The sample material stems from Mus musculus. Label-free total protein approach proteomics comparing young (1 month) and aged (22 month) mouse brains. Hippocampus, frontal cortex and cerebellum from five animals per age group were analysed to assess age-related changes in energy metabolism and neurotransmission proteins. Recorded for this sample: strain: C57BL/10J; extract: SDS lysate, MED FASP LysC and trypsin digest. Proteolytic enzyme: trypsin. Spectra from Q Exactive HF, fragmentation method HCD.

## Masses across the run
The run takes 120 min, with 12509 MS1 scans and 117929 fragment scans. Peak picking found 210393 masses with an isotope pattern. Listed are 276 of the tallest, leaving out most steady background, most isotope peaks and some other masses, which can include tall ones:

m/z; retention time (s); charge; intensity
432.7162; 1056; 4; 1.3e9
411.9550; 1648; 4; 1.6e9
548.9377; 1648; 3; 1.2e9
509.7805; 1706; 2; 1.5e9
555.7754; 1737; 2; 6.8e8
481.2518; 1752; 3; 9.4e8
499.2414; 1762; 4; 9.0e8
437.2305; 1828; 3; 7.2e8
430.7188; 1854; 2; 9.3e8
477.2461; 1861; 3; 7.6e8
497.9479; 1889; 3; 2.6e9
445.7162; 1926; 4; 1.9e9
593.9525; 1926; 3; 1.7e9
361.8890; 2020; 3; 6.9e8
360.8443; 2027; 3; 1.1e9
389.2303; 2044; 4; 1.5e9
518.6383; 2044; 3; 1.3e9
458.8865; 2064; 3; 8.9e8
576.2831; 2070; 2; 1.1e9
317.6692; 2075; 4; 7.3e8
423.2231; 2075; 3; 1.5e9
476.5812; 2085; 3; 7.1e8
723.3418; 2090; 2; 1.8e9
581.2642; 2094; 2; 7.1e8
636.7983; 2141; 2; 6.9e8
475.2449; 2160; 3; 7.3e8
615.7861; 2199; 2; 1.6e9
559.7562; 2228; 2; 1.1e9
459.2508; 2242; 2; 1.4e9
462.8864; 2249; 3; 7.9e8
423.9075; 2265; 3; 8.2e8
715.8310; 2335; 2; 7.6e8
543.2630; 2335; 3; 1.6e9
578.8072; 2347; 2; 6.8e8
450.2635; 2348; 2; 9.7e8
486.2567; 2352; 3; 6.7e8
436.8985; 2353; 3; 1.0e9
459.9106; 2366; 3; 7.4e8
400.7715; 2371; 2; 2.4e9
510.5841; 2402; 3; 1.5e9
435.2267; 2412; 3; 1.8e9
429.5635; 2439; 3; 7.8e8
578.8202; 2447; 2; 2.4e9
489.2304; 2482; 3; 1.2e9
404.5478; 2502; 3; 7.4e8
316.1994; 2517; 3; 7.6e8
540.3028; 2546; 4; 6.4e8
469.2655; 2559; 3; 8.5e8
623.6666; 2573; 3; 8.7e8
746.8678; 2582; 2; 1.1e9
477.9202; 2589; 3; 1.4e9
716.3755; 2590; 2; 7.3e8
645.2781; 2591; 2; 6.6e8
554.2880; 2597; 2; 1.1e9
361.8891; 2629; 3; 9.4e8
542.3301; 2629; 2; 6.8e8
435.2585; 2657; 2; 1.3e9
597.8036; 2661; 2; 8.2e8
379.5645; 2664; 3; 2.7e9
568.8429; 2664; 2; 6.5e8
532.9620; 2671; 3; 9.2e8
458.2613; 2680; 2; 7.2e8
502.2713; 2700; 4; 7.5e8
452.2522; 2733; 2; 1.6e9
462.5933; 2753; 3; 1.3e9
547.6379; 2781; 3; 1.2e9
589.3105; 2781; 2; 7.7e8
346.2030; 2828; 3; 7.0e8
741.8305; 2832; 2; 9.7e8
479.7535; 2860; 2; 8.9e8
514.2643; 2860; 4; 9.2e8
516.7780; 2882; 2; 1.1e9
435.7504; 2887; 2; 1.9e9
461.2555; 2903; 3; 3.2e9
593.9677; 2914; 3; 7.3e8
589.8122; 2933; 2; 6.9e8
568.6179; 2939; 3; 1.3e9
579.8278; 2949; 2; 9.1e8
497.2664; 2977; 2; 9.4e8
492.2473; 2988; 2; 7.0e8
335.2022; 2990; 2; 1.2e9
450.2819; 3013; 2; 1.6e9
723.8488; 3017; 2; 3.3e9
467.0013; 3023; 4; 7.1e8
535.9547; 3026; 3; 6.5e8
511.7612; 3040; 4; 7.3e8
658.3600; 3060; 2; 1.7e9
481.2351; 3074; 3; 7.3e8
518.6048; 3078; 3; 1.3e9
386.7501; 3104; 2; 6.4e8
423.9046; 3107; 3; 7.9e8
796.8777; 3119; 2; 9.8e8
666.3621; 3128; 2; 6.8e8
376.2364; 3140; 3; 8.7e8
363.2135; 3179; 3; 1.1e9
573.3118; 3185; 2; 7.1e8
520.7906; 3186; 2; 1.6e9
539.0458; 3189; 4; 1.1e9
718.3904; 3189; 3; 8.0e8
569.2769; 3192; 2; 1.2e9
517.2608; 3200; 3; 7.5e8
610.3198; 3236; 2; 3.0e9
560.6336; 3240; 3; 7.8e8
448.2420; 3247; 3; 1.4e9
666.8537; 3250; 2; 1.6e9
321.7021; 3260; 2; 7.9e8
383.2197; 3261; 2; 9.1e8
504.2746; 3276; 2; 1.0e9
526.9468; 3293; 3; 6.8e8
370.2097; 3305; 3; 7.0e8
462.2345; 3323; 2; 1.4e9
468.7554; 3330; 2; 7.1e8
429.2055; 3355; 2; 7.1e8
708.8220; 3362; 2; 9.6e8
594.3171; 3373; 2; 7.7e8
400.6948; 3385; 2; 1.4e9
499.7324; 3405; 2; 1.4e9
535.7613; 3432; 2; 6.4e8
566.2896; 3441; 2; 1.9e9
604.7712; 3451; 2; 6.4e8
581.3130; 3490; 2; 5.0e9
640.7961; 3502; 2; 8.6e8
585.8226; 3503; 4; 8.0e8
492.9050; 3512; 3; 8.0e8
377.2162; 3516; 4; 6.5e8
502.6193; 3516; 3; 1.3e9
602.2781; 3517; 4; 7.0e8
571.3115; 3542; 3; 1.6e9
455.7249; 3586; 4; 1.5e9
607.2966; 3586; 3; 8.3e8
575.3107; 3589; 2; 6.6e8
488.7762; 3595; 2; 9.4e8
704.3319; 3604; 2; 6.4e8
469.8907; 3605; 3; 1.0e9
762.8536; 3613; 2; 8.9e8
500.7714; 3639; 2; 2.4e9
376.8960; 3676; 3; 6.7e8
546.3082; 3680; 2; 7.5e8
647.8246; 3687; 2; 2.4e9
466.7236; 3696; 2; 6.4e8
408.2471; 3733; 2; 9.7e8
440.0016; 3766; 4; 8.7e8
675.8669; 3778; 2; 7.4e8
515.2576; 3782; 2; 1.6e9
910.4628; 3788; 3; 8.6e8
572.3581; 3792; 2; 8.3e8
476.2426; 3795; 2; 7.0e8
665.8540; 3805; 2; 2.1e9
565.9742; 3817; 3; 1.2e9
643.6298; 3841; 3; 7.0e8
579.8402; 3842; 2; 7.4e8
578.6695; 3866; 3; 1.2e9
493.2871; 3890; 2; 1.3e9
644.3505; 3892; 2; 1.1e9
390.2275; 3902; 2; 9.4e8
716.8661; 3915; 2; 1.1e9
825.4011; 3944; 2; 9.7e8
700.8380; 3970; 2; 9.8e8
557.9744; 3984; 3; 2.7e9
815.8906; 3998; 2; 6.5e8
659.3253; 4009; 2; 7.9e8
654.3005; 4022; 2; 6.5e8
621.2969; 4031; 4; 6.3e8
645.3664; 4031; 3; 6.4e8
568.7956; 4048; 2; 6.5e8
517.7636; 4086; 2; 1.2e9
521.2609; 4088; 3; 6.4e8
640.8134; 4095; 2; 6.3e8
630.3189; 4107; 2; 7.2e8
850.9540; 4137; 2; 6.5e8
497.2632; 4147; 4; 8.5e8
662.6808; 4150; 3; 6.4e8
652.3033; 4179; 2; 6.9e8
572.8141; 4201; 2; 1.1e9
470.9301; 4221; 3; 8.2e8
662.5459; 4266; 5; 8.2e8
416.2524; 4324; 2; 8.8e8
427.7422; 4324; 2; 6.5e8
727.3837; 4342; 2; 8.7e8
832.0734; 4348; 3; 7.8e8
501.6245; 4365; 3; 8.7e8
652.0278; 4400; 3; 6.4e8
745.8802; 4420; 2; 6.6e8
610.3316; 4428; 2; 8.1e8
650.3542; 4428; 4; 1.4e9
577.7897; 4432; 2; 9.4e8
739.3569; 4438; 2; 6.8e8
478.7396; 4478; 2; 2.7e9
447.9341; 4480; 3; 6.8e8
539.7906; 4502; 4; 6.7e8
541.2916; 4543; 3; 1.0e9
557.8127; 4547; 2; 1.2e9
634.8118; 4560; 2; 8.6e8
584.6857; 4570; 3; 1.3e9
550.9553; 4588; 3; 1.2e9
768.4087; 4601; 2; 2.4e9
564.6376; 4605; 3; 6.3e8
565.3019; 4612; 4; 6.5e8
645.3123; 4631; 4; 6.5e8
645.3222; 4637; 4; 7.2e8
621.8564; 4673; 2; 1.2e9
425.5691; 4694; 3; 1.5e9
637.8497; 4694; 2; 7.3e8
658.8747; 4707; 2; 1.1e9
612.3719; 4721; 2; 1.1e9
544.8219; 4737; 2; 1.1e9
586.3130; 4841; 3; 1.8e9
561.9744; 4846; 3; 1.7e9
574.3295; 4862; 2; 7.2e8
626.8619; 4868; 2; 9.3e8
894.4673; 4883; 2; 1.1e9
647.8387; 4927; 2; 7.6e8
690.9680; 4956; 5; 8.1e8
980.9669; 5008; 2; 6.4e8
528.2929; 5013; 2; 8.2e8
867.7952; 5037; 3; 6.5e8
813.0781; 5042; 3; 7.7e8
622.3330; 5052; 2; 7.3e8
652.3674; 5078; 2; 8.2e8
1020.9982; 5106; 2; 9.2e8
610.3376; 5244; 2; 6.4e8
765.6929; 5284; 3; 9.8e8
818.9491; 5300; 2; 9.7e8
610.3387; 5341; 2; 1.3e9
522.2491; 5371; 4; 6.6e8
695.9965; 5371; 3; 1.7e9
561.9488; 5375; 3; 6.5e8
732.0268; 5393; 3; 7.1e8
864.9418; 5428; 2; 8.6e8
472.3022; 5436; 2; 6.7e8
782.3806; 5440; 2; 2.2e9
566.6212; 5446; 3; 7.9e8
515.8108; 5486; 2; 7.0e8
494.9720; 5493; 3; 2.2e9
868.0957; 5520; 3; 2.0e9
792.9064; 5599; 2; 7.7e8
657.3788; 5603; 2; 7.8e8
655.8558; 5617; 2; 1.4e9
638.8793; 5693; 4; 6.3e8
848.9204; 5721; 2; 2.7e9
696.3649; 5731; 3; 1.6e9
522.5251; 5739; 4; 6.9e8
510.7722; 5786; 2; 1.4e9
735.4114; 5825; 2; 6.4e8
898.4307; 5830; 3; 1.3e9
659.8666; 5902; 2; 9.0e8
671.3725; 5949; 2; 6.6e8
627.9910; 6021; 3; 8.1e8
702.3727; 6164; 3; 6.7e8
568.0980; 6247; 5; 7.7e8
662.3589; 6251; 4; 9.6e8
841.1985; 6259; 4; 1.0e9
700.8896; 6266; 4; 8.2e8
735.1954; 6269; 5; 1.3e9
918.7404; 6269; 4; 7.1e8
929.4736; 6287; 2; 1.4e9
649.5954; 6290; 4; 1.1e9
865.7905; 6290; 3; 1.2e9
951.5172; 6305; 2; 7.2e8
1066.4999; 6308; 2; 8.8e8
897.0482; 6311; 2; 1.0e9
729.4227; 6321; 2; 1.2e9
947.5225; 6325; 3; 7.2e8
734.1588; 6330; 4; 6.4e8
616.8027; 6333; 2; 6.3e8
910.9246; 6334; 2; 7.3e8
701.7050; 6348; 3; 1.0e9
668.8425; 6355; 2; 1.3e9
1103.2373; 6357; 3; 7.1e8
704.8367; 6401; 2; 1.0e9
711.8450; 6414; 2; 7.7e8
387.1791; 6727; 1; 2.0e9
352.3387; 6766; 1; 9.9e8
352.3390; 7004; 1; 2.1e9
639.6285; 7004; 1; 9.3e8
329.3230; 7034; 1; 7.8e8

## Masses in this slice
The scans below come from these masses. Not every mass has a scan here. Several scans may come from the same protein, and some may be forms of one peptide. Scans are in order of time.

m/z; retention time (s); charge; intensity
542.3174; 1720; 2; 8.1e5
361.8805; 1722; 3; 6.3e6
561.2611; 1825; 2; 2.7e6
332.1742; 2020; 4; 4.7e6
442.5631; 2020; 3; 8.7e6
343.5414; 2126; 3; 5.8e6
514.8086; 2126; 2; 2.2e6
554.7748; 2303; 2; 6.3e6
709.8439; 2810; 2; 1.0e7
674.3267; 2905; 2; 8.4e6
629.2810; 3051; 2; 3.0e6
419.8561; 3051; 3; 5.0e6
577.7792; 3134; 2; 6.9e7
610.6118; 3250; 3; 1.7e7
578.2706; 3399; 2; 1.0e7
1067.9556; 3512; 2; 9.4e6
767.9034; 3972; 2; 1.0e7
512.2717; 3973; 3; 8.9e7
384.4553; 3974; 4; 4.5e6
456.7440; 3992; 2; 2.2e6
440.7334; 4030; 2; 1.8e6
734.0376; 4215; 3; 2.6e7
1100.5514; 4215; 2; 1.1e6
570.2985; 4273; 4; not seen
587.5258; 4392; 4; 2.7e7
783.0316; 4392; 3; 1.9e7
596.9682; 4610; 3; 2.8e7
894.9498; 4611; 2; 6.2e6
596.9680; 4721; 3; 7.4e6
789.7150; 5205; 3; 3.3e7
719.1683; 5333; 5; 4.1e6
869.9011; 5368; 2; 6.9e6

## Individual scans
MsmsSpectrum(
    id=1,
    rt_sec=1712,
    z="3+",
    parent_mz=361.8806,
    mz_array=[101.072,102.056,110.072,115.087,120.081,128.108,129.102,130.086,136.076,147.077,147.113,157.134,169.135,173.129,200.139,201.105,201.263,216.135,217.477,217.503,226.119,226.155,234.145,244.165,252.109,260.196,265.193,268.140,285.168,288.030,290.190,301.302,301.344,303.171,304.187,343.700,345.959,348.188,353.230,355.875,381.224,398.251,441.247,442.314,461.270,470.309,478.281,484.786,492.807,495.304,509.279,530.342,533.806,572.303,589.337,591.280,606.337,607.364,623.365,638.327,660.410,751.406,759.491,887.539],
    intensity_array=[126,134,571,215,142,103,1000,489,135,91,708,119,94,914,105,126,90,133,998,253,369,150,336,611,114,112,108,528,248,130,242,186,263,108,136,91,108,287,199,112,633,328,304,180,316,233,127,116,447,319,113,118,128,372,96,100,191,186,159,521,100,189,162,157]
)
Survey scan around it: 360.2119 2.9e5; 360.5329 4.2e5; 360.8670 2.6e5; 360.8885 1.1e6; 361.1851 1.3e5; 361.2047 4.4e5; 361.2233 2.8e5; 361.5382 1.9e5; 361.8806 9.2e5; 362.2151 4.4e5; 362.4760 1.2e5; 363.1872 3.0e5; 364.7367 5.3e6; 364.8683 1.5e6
Sequence: QRLPQLNSK (confident, 99%)
Fragment assignments: a1 101.07, y1-H2O 129.10, y1-NH3 130.09, y1 147.11, y2-H2O 216.14, y2 234.15, b2-NH3 268.14, b2 285.17, y3 348.19, precursor-H2O^3 355.88, b3-NH3 381.22, b3 398.25, y4 461.27, b4 495.30, y5-NH3 572.30, b5-NH3 606.34, b5 623.37

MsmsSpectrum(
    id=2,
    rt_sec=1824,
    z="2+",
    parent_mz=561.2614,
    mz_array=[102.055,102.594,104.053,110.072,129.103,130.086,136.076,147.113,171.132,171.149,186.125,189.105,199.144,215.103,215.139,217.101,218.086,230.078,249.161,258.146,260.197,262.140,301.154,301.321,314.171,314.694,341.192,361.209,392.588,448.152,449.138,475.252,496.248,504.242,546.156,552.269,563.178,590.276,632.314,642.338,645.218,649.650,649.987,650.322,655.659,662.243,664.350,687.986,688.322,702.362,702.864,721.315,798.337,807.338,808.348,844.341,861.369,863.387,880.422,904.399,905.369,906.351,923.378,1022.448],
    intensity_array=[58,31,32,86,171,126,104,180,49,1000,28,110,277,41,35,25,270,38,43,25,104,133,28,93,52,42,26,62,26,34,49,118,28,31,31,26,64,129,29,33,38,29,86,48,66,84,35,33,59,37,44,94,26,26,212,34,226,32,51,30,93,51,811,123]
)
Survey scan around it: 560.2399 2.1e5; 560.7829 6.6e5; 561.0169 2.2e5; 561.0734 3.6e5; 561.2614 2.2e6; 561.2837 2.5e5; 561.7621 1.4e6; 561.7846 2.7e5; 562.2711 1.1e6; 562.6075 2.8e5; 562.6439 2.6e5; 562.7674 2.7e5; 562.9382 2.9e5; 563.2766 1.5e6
Sequence: VVDSMDNVDK (confident, 99%)
Fragment assignments: imm M 104.05, y1-H2O 129.10, y1-NH3 130.09, y1 147.11, a2 171.15, b2 199.14, int(VD) 215.10, int(DN) 230.08, y2 262.14, b3 314.17, y3 361.21, int(SMDN) 448.15, y4 475.25, y5 590.28, y6 721.32, y7 808.35, y8-H2O 905.37, y8-NH3 906.35, y8 923.38, y9 1022.45

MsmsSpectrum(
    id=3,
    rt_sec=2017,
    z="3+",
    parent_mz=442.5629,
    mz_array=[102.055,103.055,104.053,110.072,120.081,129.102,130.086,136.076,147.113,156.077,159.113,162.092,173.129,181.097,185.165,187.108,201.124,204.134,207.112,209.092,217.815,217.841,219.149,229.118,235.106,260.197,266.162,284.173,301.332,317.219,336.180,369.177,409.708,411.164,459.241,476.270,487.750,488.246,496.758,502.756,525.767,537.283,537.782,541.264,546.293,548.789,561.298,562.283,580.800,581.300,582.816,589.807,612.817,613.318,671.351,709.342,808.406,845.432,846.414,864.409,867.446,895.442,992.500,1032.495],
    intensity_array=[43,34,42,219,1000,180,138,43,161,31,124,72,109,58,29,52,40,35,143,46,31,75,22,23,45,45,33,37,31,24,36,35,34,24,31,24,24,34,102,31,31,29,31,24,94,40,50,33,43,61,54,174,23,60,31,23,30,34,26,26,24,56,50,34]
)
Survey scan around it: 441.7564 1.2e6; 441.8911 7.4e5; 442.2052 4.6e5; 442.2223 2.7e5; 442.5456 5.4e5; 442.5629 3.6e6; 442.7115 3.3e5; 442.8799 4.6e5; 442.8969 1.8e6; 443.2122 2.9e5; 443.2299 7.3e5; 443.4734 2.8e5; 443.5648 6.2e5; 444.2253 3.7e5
Sequence: FSVFYRNQHK (confident, 99%)
Fragment assignments: imm H 110.07, imm F 120.08, y1-H2O 129.10, y1-NH3 130.09, imm Y 136.08, y1 147.11, int(SV-CO) 159.11, int(SV) 187.11, a2 207.11, b2 235.11, y2-H2O 266.16, y2 284.17, y7-NH3^2 488.25, y7^2 496.76, y8-NH3^2 537.78, y8^2 546.29, y9-H2O^2 580.80, y9-NH3^2 581.30, y9^2 589.81, y6 845.43, y7 992.50

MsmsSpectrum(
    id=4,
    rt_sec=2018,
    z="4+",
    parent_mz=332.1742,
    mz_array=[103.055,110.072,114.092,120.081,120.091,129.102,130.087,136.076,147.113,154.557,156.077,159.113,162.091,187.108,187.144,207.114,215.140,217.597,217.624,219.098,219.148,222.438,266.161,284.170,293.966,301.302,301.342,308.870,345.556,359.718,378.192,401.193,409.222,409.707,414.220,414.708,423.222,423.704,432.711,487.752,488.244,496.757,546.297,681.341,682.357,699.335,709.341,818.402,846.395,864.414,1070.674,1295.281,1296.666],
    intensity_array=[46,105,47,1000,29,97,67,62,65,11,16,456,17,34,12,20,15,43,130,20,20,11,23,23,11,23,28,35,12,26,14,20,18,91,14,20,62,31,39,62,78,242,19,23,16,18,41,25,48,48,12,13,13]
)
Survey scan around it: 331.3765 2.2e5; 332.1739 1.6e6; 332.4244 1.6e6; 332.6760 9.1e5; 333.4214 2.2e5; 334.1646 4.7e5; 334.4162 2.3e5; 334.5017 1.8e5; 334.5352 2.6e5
The same neutral mass as scan 3, at another charge and at about the same time. The peaks in common include scan 3's y1, y2, y7^2 and y8^2.
Sequence: FSVFYRNQHK (confident, 99%)
Fragment assignments: imm H 110.07, imm F 120.08, y1-H2O 129.10, y1-NH3 130.09, imm Y 136.08, y1 147.11, int(SV-CO) 159.11, int(SV) 187.11, a2 207.11, y2-H2O 266.16, y2 284.17, y6-NH3^2 414.71, y6^2 423.22, y7-NH3^2 488.24, y7^2 496.76, y8^2 546.30

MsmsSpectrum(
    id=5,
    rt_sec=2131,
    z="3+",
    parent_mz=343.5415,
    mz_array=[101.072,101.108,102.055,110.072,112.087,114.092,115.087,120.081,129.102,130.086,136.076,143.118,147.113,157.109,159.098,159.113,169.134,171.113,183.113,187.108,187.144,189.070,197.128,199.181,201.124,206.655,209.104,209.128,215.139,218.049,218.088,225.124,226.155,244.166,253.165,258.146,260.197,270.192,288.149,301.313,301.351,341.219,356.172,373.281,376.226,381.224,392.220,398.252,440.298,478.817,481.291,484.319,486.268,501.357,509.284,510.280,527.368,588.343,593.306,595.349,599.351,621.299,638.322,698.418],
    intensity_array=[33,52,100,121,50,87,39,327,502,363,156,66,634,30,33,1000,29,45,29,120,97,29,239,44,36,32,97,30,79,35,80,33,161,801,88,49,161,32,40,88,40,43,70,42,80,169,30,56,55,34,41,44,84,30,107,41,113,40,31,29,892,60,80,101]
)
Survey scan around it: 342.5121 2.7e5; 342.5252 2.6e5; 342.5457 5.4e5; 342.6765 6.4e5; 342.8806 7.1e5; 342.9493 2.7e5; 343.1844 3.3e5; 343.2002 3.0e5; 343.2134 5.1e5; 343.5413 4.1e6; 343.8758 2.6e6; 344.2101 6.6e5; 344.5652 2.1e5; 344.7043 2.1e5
Sequence: LRTDLVSPK (confident, 99%)
Fragment assignments: imm K 101.11, imm R-NH3 112.09, y1-H2O 129.10, y1-NH3 130.09, y1 147.11, y2-H2O 226.16, y2 244.17, b2-NH3 253.17, b2 270.19, b4 486.27, b5 599.35, b6 698.42

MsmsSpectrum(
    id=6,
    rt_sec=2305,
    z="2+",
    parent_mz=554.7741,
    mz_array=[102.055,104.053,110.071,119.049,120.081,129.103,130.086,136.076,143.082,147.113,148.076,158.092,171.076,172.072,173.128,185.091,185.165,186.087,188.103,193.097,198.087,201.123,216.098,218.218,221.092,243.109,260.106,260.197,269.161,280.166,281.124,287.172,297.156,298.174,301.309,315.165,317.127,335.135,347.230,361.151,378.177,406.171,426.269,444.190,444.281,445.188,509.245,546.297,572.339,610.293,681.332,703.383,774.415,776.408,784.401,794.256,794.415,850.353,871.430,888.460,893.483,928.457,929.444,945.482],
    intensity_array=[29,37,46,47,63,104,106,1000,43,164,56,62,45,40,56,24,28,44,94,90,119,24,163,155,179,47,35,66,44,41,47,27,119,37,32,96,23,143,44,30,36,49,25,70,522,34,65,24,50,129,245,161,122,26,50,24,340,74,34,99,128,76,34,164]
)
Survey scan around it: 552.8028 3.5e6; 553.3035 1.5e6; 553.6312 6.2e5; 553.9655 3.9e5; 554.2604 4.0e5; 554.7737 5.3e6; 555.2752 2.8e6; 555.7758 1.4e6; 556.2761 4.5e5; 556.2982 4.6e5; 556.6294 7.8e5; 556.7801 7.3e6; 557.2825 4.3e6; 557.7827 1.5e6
Sequence: YGNAMQPSIK (confident, 99%)
Fragment assignments: imm M 104.05, y1-H2O 129.10, y1-NH3 130.09, imm Y 136.08, y1 147.11, int(NA-CO) 158.09, int(GN) 172.07, int(SI-CO) 173.13, int(PS) 185.09, int(NA) 186.09, a2 193.10, int(SI) 201.12, b2 221.09, int(GNA) 243.11, int(MQ) 260.11, y2 260.20, int(PSI-H2O) 280.17, int(PSI) 298.17, b3-H2O 317.13, b3 335.14, y3 347.23, a4 378.18, b4 406.17, y4-H2O 426.27, int(MQPS) 444.19, y4 444.28, int(NAMQ) 445.19, y5 572.34, y6 703.38, y7 774.42, y8-NH3 871.43, y8 888.46, y9-NH3 928.46, y9 945.48

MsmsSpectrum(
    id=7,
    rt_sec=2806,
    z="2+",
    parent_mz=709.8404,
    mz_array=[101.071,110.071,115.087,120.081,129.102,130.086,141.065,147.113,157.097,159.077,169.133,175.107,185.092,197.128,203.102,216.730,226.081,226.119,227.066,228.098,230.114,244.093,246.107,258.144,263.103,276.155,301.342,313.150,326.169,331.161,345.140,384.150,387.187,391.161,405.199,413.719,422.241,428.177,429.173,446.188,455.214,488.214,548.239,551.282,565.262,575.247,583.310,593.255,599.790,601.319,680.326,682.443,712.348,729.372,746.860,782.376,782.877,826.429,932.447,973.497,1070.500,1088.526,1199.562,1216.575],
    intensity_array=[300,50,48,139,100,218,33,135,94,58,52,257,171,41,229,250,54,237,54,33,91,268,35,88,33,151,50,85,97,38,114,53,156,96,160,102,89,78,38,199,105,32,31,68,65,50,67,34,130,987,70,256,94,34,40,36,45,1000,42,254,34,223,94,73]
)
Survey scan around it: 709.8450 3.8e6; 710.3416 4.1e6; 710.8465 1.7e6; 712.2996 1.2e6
Sequence: TTQDFPQPVEEK (confident, 99%)
Fragment assignments: imm Q 101.07, imm F 120.08, y1-H2O 129.10, y1-NH3 130.09, y1 147.11, int(PV-CO) 169.13, a2 175.11, b2-H2O 185.09, int(PV) 197.13, b2 203.10, int(PQ) 226.12, int(TQ) 230.11, int(QD) 244.09, y2-H2O 258.14, int(DF) 263.10, y2 276.16, b3-H2O 313.15, int(PVE) 326.17, b3 331.16, int(TQD) 345.14, y3-H2O 387.19, int(QDF) 391.16, y3 405.20, y7^2 413.72, int(PQPV) 422.24, b4-H2O 428.18, b4 446.19, int(PVEE) 455.21, int(QDFP) 488.21, int(PQPVE) 551.28, a5 565.26, b5-H2O 575.25, y5-H2O 583.31, b5 593.26, y10-H2O^2 599.79, y5 601.32, int(PQPVEE) 680.33, y6-NH3 712.35, y6 729.37, y7 826.43, y8 973.50, y9 1088.53, y10-NH3 1199.56, y10 1216.58

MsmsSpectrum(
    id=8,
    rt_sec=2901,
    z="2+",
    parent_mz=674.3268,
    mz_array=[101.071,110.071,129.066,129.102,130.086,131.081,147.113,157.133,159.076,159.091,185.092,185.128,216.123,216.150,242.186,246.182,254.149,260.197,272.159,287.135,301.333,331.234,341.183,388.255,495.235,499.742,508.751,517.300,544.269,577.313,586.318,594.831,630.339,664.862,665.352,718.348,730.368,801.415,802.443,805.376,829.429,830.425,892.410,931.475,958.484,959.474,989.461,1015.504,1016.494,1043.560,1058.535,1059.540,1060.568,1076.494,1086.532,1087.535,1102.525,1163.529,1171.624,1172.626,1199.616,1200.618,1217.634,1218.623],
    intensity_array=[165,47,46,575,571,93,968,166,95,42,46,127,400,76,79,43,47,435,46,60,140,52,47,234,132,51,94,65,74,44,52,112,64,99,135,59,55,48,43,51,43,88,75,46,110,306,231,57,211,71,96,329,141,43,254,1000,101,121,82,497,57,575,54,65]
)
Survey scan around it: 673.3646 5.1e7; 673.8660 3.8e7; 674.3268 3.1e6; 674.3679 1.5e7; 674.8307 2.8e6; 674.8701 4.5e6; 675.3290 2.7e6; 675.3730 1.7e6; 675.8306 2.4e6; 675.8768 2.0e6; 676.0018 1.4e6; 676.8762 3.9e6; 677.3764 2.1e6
Sequence: ALSSPSSPCEEIK (confident, 99%)
Fragment assignments: y1-H2O 129.10, y1-NH3 130.09, y1 147.11, a2 157.13, b2 185.13, y2-H2O 242.19, b3-H2O 254.15, y2 260.20, b3 272.16, b4-H2O 341.18, y9^2 495.24, y6 718.35, y7 805.38, y8 892.41, y9 989.46, y10 1076.49, y11 1163.53

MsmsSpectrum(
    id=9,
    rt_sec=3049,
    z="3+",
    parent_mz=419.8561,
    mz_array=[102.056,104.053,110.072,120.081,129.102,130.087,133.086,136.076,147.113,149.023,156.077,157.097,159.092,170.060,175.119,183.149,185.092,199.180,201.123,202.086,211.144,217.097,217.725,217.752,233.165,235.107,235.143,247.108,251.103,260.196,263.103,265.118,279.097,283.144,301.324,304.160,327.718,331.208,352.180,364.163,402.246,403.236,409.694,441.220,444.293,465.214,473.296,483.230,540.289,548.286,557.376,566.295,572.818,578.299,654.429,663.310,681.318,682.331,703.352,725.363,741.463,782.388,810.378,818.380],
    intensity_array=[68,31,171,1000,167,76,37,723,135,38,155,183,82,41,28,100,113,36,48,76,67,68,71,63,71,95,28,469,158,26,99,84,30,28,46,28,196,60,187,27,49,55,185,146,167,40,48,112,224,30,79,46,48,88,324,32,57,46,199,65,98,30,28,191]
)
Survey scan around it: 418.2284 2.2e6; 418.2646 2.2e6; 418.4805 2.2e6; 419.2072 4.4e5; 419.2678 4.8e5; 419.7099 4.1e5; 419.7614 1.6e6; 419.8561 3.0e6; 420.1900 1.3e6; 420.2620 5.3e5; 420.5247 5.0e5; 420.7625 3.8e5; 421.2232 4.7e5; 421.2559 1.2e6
Sequence: EYFDYVREH (confident, 99%)
Fragment assignments: a1 102.06, imm H 110.07, imm F 120.08, imm Y 136.08, y1 156.08, int(FD-CO) 235.11, int(DY-CO) 251.10, int(FD) 263.10, a2 265.12, int(DY) 279.10, y5^2 352.18, y6^2 409.69, y3 441.22, y7^2 483.23, y4 540.29, int(YVRE) 548.29, y5 703.35, y6 818.38

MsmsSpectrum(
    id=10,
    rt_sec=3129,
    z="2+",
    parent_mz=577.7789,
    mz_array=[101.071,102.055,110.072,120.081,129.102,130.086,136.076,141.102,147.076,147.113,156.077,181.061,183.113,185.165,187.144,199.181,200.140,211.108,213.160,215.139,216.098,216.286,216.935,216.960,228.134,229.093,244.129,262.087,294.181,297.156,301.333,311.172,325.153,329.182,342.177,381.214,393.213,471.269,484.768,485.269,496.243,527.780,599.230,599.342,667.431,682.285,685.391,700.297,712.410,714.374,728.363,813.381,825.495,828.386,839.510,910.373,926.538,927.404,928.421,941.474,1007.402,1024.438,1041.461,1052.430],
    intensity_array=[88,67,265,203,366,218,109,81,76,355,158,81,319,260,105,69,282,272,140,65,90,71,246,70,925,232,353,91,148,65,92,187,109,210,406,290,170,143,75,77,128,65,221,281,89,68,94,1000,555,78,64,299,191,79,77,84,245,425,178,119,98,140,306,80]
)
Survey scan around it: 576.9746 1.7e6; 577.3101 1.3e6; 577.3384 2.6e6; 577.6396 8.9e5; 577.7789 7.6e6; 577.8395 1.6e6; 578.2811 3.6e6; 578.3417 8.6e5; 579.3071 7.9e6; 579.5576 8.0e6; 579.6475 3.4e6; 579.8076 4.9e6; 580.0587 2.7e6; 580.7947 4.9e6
Sequence: INNITCDSFK (confident, 99%)
Fragment assignments: imm F 120.08, y1-H2O 129.10, y1-NH3 130.09, y1 147.11, int(IT-CO) 187.14, a2 200.14, b2-NH3 211.11, int(IT) 215.14, b2 228.13, int(NN) 229.09, y2 294.18, int(NIT-H2O) 311.17, b3-NH3 325.15, int(NIT) 329.18, b3 342.18, y3 381.21, y4 496.24, y6-H2O 682.29, y6 700.30, y7 813.38, y9-NH3 1024.44, y9 1041.46

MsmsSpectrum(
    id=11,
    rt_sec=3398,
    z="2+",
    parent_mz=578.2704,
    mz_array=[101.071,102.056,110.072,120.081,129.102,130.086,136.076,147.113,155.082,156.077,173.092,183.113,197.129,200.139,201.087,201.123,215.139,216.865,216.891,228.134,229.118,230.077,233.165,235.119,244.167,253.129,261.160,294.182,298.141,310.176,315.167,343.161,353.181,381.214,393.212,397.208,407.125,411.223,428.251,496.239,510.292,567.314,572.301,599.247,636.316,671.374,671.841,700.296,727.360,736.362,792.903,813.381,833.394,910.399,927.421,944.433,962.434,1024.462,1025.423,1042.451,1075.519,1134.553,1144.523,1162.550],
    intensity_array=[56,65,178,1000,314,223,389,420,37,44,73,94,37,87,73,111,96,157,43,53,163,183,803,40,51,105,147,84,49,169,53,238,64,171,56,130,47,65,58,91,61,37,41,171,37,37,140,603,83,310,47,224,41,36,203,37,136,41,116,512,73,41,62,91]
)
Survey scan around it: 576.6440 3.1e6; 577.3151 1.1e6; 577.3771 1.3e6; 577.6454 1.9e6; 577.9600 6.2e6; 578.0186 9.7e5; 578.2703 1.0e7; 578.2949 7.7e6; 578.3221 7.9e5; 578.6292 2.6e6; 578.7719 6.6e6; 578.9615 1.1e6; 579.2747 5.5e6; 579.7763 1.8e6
Compared with scan 10, this peptide measures about 0.98 Da heavier. Shared peaks include that scan's y1, y2, y3, y4, y6 and y7. Moved by the same mass: scan 10's b2 to 229.12, b3 to 343.16, y9 to 1042.45.
Sequence: IN[Deamidated]NITCDSFK (confident, 99%)
Fragment assignments: imm F 120.08, y1-H2O 129.10, y1-NH3 130.09, y1 147.11, int(IT-H2O) 197.13, int(NI-CO) 200.14, a2 201.12, int(IT) 215.14, int(NI) 228.13, b2 229.12, int(N[Deamidated]N) 230.08, y2 294.18, a3 315.17, b3 343.16, y3 381.21, int(TCDS) 407.13, y4 496.24, y5 599.25, y6 700.30, y7 813.38, y8-NH3 910.40, y8 927.42, y9-NH3 1025.42, y9 1042.45

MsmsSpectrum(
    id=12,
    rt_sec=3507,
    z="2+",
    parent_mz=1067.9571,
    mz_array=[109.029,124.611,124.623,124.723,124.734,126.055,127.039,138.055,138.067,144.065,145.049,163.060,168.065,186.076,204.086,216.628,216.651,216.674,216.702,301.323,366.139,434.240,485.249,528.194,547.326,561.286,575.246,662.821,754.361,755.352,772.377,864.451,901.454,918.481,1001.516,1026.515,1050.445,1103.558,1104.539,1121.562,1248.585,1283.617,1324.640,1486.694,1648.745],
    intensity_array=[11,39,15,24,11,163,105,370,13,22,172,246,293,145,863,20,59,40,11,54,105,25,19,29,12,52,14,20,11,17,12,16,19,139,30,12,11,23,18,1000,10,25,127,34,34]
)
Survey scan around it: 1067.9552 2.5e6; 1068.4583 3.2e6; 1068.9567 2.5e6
Sequence: not identified

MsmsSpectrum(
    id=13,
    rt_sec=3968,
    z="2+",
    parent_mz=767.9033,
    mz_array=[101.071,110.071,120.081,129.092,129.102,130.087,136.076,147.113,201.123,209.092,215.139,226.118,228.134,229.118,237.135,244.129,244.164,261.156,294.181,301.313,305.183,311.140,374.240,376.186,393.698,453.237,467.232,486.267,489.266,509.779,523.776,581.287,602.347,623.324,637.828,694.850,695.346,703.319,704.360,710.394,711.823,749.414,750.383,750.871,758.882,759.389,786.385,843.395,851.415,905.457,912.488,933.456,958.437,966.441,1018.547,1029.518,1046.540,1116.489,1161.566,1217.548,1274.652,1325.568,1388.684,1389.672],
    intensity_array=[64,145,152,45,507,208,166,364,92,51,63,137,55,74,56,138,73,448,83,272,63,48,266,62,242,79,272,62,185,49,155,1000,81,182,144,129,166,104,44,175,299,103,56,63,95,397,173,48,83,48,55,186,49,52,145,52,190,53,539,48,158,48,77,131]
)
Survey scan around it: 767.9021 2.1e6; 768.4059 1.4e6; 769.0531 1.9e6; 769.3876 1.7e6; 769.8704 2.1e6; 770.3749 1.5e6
Sequence: DRITHYFIDLNK (fairly confident, 95%)
Fragment assignments: imm H 110.07, imm F 120.08, y1-H2O 129.10, y1-NH3 130.09, imm Y 136.08, y1 147.11, int(ID-CO) 201.12, int(IT) 215.14, int(LN) 228.13, int(ID) 229.12, y2-NH3 244.13, y2 261.16, int(YF) 311.14, y3 374.24, int(FID) 376.19, b6^2 393.70, b7^2 467.23, b4 486.27, y4 489.27, b8^2 523.78, b9^2 581.29, y5 602.35, b5 623.32, b10^2 637.83, b11^2 694.85, b11^2 isotope 695.35, y11^2 710.39, y6 749.41, precursor-NH3^2 759.39, b6 786.39, a7 905.46, y7 912.49, b7 933.46, a8 1018.55, b8-NH3 1029.52, b8 1046.54, b9 1161.57, b10 1274.65, b11 1388.68

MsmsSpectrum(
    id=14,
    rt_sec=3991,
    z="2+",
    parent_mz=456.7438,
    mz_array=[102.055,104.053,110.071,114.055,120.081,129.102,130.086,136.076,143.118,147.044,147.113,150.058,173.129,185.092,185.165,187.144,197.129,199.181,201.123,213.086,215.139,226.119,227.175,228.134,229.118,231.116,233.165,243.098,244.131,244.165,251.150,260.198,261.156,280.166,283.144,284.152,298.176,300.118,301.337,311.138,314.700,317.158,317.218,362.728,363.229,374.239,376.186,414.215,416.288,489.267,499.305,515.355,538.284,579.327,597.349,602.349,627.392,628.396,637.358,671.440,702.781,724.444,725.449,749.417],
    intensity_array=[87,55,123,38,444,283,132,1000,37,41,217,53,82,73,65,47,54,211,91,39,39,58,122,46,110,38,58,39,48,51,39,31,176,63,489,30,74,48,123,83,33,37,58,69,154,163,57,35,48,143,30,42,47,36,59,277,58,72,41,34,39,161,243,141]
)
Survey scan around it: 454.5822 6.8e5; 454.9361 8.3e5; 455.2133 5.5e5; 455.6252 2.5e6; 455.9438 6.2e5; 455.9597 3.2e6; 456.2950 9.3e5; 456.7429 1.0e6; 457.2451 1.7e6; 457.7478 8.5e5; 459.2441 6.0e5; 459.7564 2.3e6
Against scan 13, the neutral mass is about 622.32 Da lighter. Shared peaks include scan 13's y1, y2, y3, y4, y5 and y6. Moved by the same mass: scan 13's b7 to 311.14 (b2 here).
Sequence: YFIDLNK (confident, 99%)
Fragment assignments: imm F 120.08, y1-H2O 129.10, y1-NH3 130.09, imm Y 136.08, y1 147.11, int(ID-CO) 201.12, int(LN) 228.13, int(ID) 229.12, y2-NH3 244.13, y2 261.16, a2 283.14, b2 311.14, y3 374.24, int(FID) 376.19, y4 489.27, y5 602.35, y6 749.42

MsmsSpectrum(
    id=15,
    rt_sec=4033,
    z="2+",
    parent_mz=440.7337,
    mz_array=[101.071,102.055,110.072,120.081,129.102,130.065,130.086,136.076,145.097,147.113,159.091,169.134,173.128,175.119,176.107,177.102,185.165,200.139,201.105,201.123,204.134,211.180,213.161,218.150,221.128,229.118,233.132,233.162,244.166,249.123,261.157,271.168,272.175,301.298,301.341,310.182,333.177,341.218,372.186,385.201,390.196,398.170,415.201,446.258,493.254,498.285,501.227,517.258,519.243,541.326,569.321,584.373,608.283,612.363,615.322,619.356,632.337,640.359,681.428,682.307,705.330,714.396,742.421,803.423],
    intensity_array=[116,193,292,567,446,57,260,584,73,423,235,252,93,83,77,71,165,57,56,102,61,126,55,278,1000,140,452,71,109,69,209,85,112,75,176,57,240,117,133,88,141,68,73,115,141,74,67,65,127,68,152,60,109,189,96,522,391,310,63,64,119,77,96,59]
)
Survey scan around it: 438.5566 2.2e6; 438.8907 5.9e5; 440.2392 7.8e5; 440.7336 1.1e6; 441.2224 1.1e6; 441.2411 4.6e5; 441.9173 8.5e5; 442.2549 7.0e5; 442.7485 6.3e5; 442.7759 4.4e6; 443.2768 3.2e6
Sequence: TFWIDAK (confident, 99%)
Fragment assignments: imm F 120.08, y1-H2O 129.10, y1-NH3 130.09, y1 147.11, imm W 159.09, y2-H2O 200.14, y2-NH3 201.12, y2 218.15, a2 221.13, b2 249.12, y3 333.18, int(WID) 415.20, y4 446.26, y5 632.34

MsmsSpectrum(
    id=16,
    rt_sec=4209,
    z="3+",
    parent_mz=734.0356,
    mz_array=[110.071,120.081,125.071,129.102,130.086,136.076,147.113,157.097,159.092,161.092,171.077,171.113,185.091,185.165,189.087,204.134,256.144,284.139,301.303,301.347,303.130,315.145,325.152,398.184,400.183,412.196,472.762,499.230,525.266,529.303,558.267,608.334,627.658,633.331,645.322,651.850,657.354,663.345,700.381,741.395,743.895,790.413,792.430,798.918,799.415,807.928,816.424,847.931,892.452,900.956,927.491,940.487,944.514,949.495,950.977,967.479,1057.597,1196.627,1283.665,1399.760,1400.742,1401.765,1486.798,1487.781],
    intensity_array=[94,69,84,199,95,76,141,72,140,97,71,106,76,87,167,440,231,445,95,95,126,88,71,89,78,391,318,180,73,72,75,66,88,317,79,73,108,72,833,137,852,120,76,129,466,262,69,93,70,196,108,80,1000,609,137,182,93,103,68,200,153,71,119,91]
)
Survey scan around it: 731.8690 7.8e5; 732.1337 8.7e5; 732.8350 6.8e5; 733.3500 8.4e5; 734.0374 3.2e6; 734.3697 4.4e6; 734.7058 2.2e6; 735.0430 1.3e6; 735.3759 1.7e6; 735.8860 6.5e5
Sequence: TSNPWQSPSGTLPALRTSDGK (confident, 99%)
Fragment assignments: y1-H2O 129.10, y1-NH3 130.09, y1 147.11, int(SP-CO) 157.10, imm W 159.09, a2 161.09, b2-H2O 171.08, int(SP) 185.09, b2 189.09, y2 204.13, int(PW-CO) 256.14, int(PW) 284.14, b3 303.13, int(WQ) 315.15, int(NPW) 398.18, b4 400.18, int(PWQ) 412.20, y9^2 472.76, int(PWQS) 499.23, y10^2 529.30, y12^2 608.33, y18^3 633.33, y6-H2O 645.32, y13^2 651.85, y6 663.35, y14^2 700.38, y15^2 743.90, y16-H2O^2 798.92, y16-NH3^2 799.42, y16^2 807.93, y17-NH3^2 892.45, y17^2 900.96, y9-NH3 927.49, y18-H2O^2 940.49, y9 944.51, y18^2 949.50, y10 1057.60, y14 1399.76, y15 1486.80

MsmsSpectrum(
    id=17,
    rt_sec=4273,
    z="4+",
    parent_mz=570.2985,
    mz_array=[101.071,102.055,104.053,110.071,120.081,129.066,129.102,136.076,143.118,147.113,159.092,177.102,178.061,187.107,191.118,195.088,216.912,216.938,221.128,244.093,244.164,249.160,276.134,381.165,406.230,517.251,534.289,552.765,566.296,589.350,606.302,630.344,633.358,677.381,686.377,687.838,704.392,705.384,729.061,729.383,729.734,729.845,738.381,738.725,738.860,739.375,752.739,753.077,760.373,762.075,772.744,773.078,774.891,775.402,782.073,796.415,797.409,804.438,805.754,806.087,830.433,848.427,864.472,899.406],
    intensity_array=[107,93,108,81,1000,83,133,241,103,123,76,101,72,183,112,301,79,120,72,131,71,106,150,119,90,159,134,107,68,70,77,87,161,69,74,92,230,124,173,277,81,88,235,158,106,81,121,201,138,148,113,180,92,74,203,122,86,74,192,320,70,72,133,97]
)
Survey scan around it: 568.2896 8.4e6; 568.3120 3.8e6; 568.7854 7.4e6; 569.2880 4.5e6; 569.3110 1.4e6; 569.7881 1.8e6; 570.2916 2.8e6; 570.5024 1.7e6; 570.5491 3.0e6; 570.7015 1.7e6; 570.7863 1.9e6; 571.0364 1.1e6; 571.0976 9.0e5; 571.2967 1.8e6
Sequence: GHWFLSPRTEYTVAVQTASK (fairly confident, 90%)
Fragment assignments: imm Q 101.07, imm E 102.06, imm H 110.07, imm F 120.08, y1-H2O 129.10, imm Y 136.08, y1 147.11, imm W 159.09, b2 195.09, b3 381.17, y4 406.23, y5 534.29, b10^2 606.30, y6 633.36, b11^2 687.84, y7 704.39, b12-NH3^2 729.85

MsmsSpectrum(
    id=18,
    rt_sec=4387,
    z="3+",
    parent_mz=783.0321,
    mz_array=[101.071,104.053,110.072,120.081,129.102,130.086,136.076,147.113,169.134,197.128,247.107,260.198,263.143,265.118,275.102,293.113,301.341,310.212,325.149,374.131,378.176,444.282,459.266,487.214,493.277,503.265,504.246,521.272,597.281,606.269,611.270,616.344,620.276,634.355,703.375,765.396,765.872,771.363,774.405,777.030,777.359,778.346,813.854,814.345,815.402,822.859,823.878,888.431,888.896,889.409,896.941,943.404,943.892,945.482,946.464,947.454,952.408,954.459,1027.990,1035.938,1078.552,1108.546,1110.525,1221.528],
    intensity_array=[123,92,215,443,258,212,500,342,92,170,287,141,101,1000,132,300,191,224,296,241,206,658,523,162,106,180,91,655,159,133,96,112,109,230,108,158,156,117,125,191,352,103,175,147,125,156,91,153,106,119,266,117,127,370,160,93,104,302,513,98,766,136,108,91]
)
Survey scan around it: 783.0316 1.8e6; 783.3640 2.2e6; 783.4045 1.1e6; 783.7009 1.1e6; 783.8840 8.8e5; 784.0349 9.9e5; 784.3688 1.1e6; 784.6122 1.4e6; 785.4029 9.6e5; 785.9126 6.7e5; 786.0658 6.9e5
Against scan 9, the neutral mass is about 1089.53 Da heavier. Shifted by that mass, divided by the ion's charge: scan 9's y5^2 to 896.94 (y15^2 here), y6^2 to 954.46 (y16^2 here), y7^2 to 1027.99 (y17^2 here).
Sequence: EYFDYVREHYGNAMQPSIK (confident, 99%)
Fragment assignments: imm Q 101.07, imm M 104.05, imm H 110.07, imm F 120.08, y1-H2O 129.10, y1-NH3 130.09, imm Y 136.08, y1 147.11, y2 260.20, a2 265.12, b2-H2O 275.10, b2 293.11, y4 444.28, b9-H2O^2 611.27, b9^2 620.28, y6 703.38, y13^2 765.87, precursor-H2O^3 777.03, precursor-NH3^3 777.36, b13-H2O^2 813.85, b13-NH3^2 814.35, y14^2 815.40, b13^2 822.86, y15-NH3^2 888.43, y15^2 896.94, b15-H2O^2 943.40, b15-NH3^2 943.89, y9 945.48, b15^2 952.41, y16^2 954.46, y17^2 1027.99, b17-NH3^2 1035.94, y10 1108.55, b9-H2O 1221.53

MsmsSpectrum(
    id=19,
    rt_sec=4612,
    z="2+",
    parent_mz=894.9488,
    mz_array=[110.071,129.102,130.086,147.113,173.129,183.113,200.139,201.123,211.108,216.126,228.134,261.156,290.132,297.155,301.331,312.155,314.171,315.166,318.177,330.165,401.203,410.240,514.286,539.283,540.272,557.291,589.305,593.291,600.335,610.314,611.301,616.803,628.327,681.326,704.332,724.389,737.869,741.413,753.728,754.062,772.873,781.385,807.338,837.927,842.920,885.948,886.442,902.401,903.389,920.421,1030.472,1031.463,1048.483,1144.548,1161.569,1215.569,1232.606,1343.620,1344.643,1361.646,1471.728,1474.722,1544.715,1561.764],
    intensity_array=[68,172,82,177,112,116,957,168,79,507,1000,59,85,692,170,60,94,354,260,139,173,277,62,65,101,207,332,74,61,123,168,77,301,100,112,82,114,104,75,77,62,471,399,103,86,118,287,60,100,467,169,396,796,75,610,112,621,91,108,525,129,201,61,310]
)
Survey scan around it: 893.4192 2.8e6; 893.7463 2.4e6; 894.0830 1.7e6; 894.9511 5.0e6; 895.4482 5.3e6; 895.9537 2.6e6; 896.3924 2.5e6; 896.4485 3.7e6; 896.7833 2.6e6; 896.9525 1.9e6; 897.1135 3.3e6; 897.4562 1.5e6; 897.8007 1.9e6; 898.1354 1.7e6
Sequence: NLSLEAIQLCDRDGNK (confident, 99%)
Fragment assignments: y1-H2O 129.10, y1-NH3 130.09, y1 147.11, int(LS-CO) 173.13, int(LS-H2O) 183.11, a2 200.14, int(LS) 201.12, b2-NH3 211.11, b2 228.13, y2 261.16, b3-H2O 297.16, int(SLE-H2O) 312.16, int(LEA) 314.17, b3 315.17, y3 318.18, int(SLE) 330.17, int(SLEA) 401.20, b4-H2O 410.24, b5-H2O 539.28, b5 557.29, y5 589.31, a6 600.34, b6-H2O 610.31, b6-NH3 611.30, y11^2 616.80, b6 628.33, y12^2 681.33, y6 704.33, b7-NH3 724.39, y13^2 737.87, b7 741.41, y14-NH3^2 772.87, y14^2 781.39, y7 807.34, y15^2 837.93, precursor-H2O^2 885.95, precursor-NH3^2 886.44, y8-NH3 903.39, y8 920.42, y9-H2O 1030.47, y9-NH3 1031.46, y9 1048.48, y10-NH3 1144.55, y10 1161.57, y11-NH3 1215.57, y11 1232.61, y12 1361.65, b13 1471.73, y13 1474.72, y14 1561.76

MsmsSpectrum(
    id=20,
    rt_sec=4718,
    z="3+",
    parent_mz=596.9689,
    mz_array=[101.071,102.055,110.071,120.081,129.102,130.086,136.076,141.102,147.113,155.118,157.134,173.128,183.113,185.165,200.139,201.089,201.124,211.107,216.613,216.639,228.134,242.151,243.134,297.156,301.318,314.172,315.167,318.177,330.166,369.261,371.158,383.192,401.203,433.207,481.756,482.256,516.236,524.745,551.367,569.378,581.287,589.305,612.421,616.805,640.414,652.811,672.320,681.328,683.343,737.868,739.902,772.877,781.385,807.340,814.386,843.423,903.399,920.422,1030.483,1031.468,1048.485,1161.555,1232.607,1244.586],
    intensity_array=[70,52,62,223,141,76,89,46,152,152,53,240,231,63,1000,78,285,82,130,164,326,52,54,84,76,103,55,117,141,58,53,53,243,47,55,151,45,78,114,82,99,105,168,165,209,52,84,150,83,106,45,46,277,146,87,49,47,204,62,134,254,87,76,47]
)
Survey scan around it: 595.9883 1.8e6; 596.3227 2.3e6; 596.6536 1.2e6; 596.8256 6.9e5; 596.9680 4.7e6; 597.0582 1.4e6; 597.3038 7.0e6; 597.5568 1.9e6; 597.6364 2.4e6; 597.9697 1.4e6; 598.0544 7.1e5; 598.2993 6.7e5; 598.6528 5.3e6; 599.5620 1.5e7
Same neutral mass as scan 19, in a different charge state, but 2 min later. The peaks in common include scan 19's y7, y8, y9, y11, y11^2, y12^2, y13^2 and y14^2.
Sequence: NLSLEAIQLCDRDGNK (confident, 99%)
Fragment assignments: imm Q 101.07, imm E 102.06, y1-H2O 129.10, y1-NH3 130.09, y1 147.11, int(LS-CO) 173.13, int(LS-H2O) 183.11, a2 200.14, int(EA) 201.09, int(LS) 201.12, b2-NH3 211.11, b2 228.13, int(IQ) 242.15, int(LE) 243.13, b3-H2O 297.16, int(LEA) 314.17, b3 315.17, y3 318.18, int(SLE) 330.17, int(SLEA) 401.20, y4 433.21, y9-NH3^2 516.24, y9^2 524.75, y10^2 581.29, y5 589.31, y11^2 616.81, y12-H2O^2 672.32, y12^2 681.33, y13^2 737.87, y14-NH3^2 772.88, y14^2 781.39, y7 807.34, y8-NH3 903.40, y8 920.42, y9 1048.49, y11 1232.61

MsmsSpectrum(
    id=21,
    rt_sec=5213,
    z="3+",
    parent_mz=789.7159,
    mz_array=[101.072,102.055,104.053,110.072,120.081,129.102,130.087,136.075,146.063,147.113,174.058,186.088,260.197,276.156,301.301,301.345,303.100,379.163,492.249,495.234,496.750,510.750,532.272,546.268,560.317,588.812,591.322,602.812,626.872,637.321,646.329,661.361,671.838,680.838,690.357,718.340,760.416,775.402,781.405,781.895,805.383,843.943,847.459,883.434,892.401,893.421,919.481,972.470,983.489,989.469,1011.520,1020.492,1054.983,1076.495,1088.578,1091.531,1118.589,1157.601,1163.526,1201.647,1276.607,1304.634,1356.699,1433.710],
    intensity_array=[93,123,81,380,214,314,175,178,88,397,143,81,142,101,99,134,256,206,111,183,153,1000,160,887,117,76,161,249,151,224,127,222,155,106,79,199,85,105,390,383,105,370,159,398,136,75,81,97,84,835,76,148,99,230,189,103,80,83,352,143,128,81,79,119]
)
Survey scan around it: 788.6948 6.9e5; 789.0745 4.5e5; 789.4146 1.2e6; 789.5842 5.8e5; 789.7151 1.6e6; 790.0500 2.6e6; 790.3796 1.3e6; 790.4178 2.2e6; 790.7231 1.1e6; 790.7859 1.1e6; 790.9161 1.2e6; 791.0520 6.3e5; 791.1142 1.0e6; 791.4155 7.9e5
Against scan 8, the neutral mass is about 1019.49 Da heavier. The peaks in common include that scan's y2, y6, y7, y8, y9, y9^2, y10 and y11.
Sequence: [Acetyl]-MEVPRLDHALSSPSSPCEEIK (confident, 99%)
Fragment assignments: imm E 102.06, imm M 104.05, imm H 110.07, y1-H2O 129.10, y1-NH3 130.09, a1 146.06, y1 147.11, b1 174.06, y2 260.20, b2 303.10, y9^2 495.23, b8^2 510.75, b9^2 546.27, b10^2 602.81, b11^2 646.33, b12-H2O^2 680.84, y6 718.34, y7 805.38, b7 883.43, y8 892.40, y18^2 983.49, y9 989.47, b8 1020.49, y10 1076.50, b9 1091.53, y11 1163.53, y12 1276.61
Probable second peptide in the scan: QTFERLVDVICEK (2+, m/z 790.41): y2 276.16, y3 379.16, y4 492.25, b9 1088.58, b12 1433.71

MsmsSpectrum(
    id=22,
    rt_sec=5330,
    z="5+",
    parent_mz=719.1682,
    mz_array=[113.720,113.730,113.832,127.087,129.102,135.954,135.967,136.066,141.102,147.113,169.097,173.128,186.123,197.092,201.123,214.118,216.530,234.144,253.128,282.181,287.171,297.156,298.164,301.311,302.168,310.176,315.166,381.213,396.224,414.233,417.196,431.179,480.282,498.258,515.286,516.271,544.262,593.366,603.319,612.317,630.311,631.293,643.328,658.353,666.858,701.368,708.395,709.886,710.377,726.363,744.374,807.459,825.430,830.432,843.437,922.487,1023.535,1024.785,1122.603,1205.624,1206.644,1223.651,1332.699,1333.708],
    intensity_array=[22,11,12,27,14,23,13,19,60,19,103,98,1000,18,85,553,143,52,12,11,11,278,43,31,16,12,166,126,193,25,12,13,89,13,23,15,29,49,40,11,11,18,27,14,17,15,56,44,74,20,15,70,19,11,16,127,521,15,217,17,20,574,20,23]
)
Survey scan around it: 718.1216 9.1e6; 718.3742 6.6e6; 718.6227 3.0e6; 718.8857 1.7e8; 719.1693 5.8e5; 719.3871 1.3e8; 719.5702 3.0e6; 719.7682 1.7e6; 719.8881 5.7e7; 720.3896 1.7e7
Sequence: not identified
Part of the spectrum fits: NVTVTDVDIVFSK (2+, m/z 718.89): y1 147.11, b2 214.12, y2 234.14, b3 315.17, y3 381.21, b4 414.23, y4 480.28, b5 515.29, y5 593.37, b6 630.31, y6 708.40, y7 807.46, y8 922.49, y9 1023.54, y10 1122.60, y11 1223.65

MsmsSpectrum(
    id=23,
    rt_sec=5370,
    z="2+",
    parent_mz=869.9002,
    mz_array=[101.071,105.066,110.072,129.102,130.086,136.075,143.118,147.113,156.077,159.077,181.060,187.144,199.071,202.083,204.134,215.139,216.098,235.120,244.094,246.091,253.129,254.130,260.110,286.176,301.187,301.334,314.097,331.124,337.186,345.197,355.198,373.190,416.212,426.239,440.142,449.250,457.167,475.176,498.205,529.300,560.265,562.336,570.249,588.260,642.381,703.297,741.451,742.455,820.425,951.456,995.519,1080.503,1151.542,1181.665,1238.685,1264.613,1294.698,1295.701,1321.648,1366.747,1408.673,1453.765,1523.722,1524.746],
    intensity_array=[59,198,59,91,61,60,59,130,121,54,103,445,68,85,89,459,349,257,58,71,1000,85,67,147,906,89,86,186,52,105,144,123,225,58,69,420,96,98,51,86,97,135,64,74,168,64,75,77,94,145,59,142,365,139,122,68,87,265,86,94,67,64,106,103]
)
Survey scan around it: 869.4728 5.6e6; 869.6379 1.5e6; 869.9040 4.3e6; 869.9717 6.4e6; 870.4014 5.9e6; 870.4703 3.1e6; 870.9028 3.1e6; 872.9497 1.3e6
Sequence: SQDSGIAEMEELPVPH (confident, 99%)
Fragment assignments: imm Q 101.07, imm H 110.07, y1 156.08, b2-NH3 199.07, b2 216.10, y2-H2O 235.12, y2 253.13, b3-NH3 314.10, b3 331.12, y4 449.25, b5-H2O 457.17, b5 475.18, a6 560.27, y5 562.34, b6-H2O 570.25, b6 588.26, y7 820.43, y8 951.46, y9 1080.50, y10 1151.54, y11 1264.61, y12 1321.65, y13 1408.67, y14 1523.72

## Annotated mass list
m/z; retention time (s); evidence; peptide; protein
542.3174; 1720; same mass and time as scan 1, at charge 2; QRLPQLNSK; Phyhipl
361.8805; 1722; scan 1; QRLPQLNSK; Phyhipl
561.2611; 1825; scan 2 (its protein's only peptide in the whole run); VVDSMDNVDK; Mrpl47 (rests on one peptide)
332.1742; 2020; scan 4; FSVFYRNQHK; Phyhipl
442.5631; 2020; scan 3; FSVFYRNQHK; Phyhipl
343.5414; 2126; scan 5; LRTDLVSPK; Smpd4
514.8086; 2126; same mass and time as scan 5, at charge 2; LRTDLVSPK; Smpd4
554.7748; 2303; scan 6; YGNAMQPSIK; Phyhipl
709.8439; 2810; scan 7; TTQDFPQPVEEK; Uqcc1
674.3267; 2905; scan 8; ALSSPSSPCEEIK; Phyhipl
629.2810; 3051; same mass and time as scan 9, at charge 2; EYFDYVREH; Phyhipl
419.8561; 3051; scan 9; EYFDYVREH; Phyhipl
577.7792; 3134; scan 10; INNITCDSFK; Phyhipl
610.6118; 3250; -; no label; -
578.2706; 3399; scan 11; IN[Deamidated]NITCDSFK; Phyhipl
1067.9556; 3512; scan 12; no label; -
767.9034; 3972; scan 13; DRITHYFIDLNK; Phyhipl
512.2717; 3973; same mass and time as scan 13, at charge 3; DRITHYFIDLNK; Phyhipl
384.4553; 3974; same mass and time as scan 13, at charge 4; DRITHYFIDLNK; Phyhipl
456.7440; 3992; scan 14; YFIDLNK; Phyhipl (or a close relative)
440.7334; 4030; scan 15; TFWIDAK; Mtx1
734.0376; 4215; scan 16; TSNPWQSPSGTLPALRTSDGK; Mtx1
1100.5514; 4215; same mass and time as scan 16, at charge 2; TSNPWQSPSGTLPALRTSDGK; Mtx1
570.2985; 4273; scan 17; GHWFLSPRTEYTVAVQTASK; Phyhipl
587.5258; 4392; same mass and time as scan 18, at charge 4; EYFDYVREHYGNAMQPSIK; Phyhipl
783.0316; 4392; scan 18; EYFDYVREHYGNAMQPSIK; Phyhipl
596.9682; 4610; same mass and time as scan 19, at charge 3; NLSLEAIQLCDRDGNK; Phyhipl
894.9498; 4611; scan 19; NLSLEAIQLCDRDGNK; Phyhipl
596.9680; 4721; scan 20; NLSLEAIQLCDRDGNK; Phyhipl
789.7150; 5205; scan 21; [Acetyl]-MEVPRLDHALSSPSSPCEEIK; Phyhipl
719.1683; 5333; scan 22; no label; -
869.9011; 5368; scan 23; SQDSGIAEMEELPVPH; Phyhipl

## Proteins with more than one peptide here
- Scans 1, 3, 4, 6, 8, 9, 10, 11, 13, 14, 17, 18, 19, 20, 21 and 23: 13 peptides of Phytanoyl-CoA hydroxylase-interacting protein-like (Phyhipl, Q8BGT8). These scans cover residues 1-53, 57-66, 77-88, 119-138, 182-210 and 297-305 of its 375 residues. 1 of the peptides could also come from a close relative.
- Scans 15 and 16: 2 peptides of Metaxin-1 (Mtx1, P47802). These scans cover residues 42-62 and 111-117 of its 317 residues.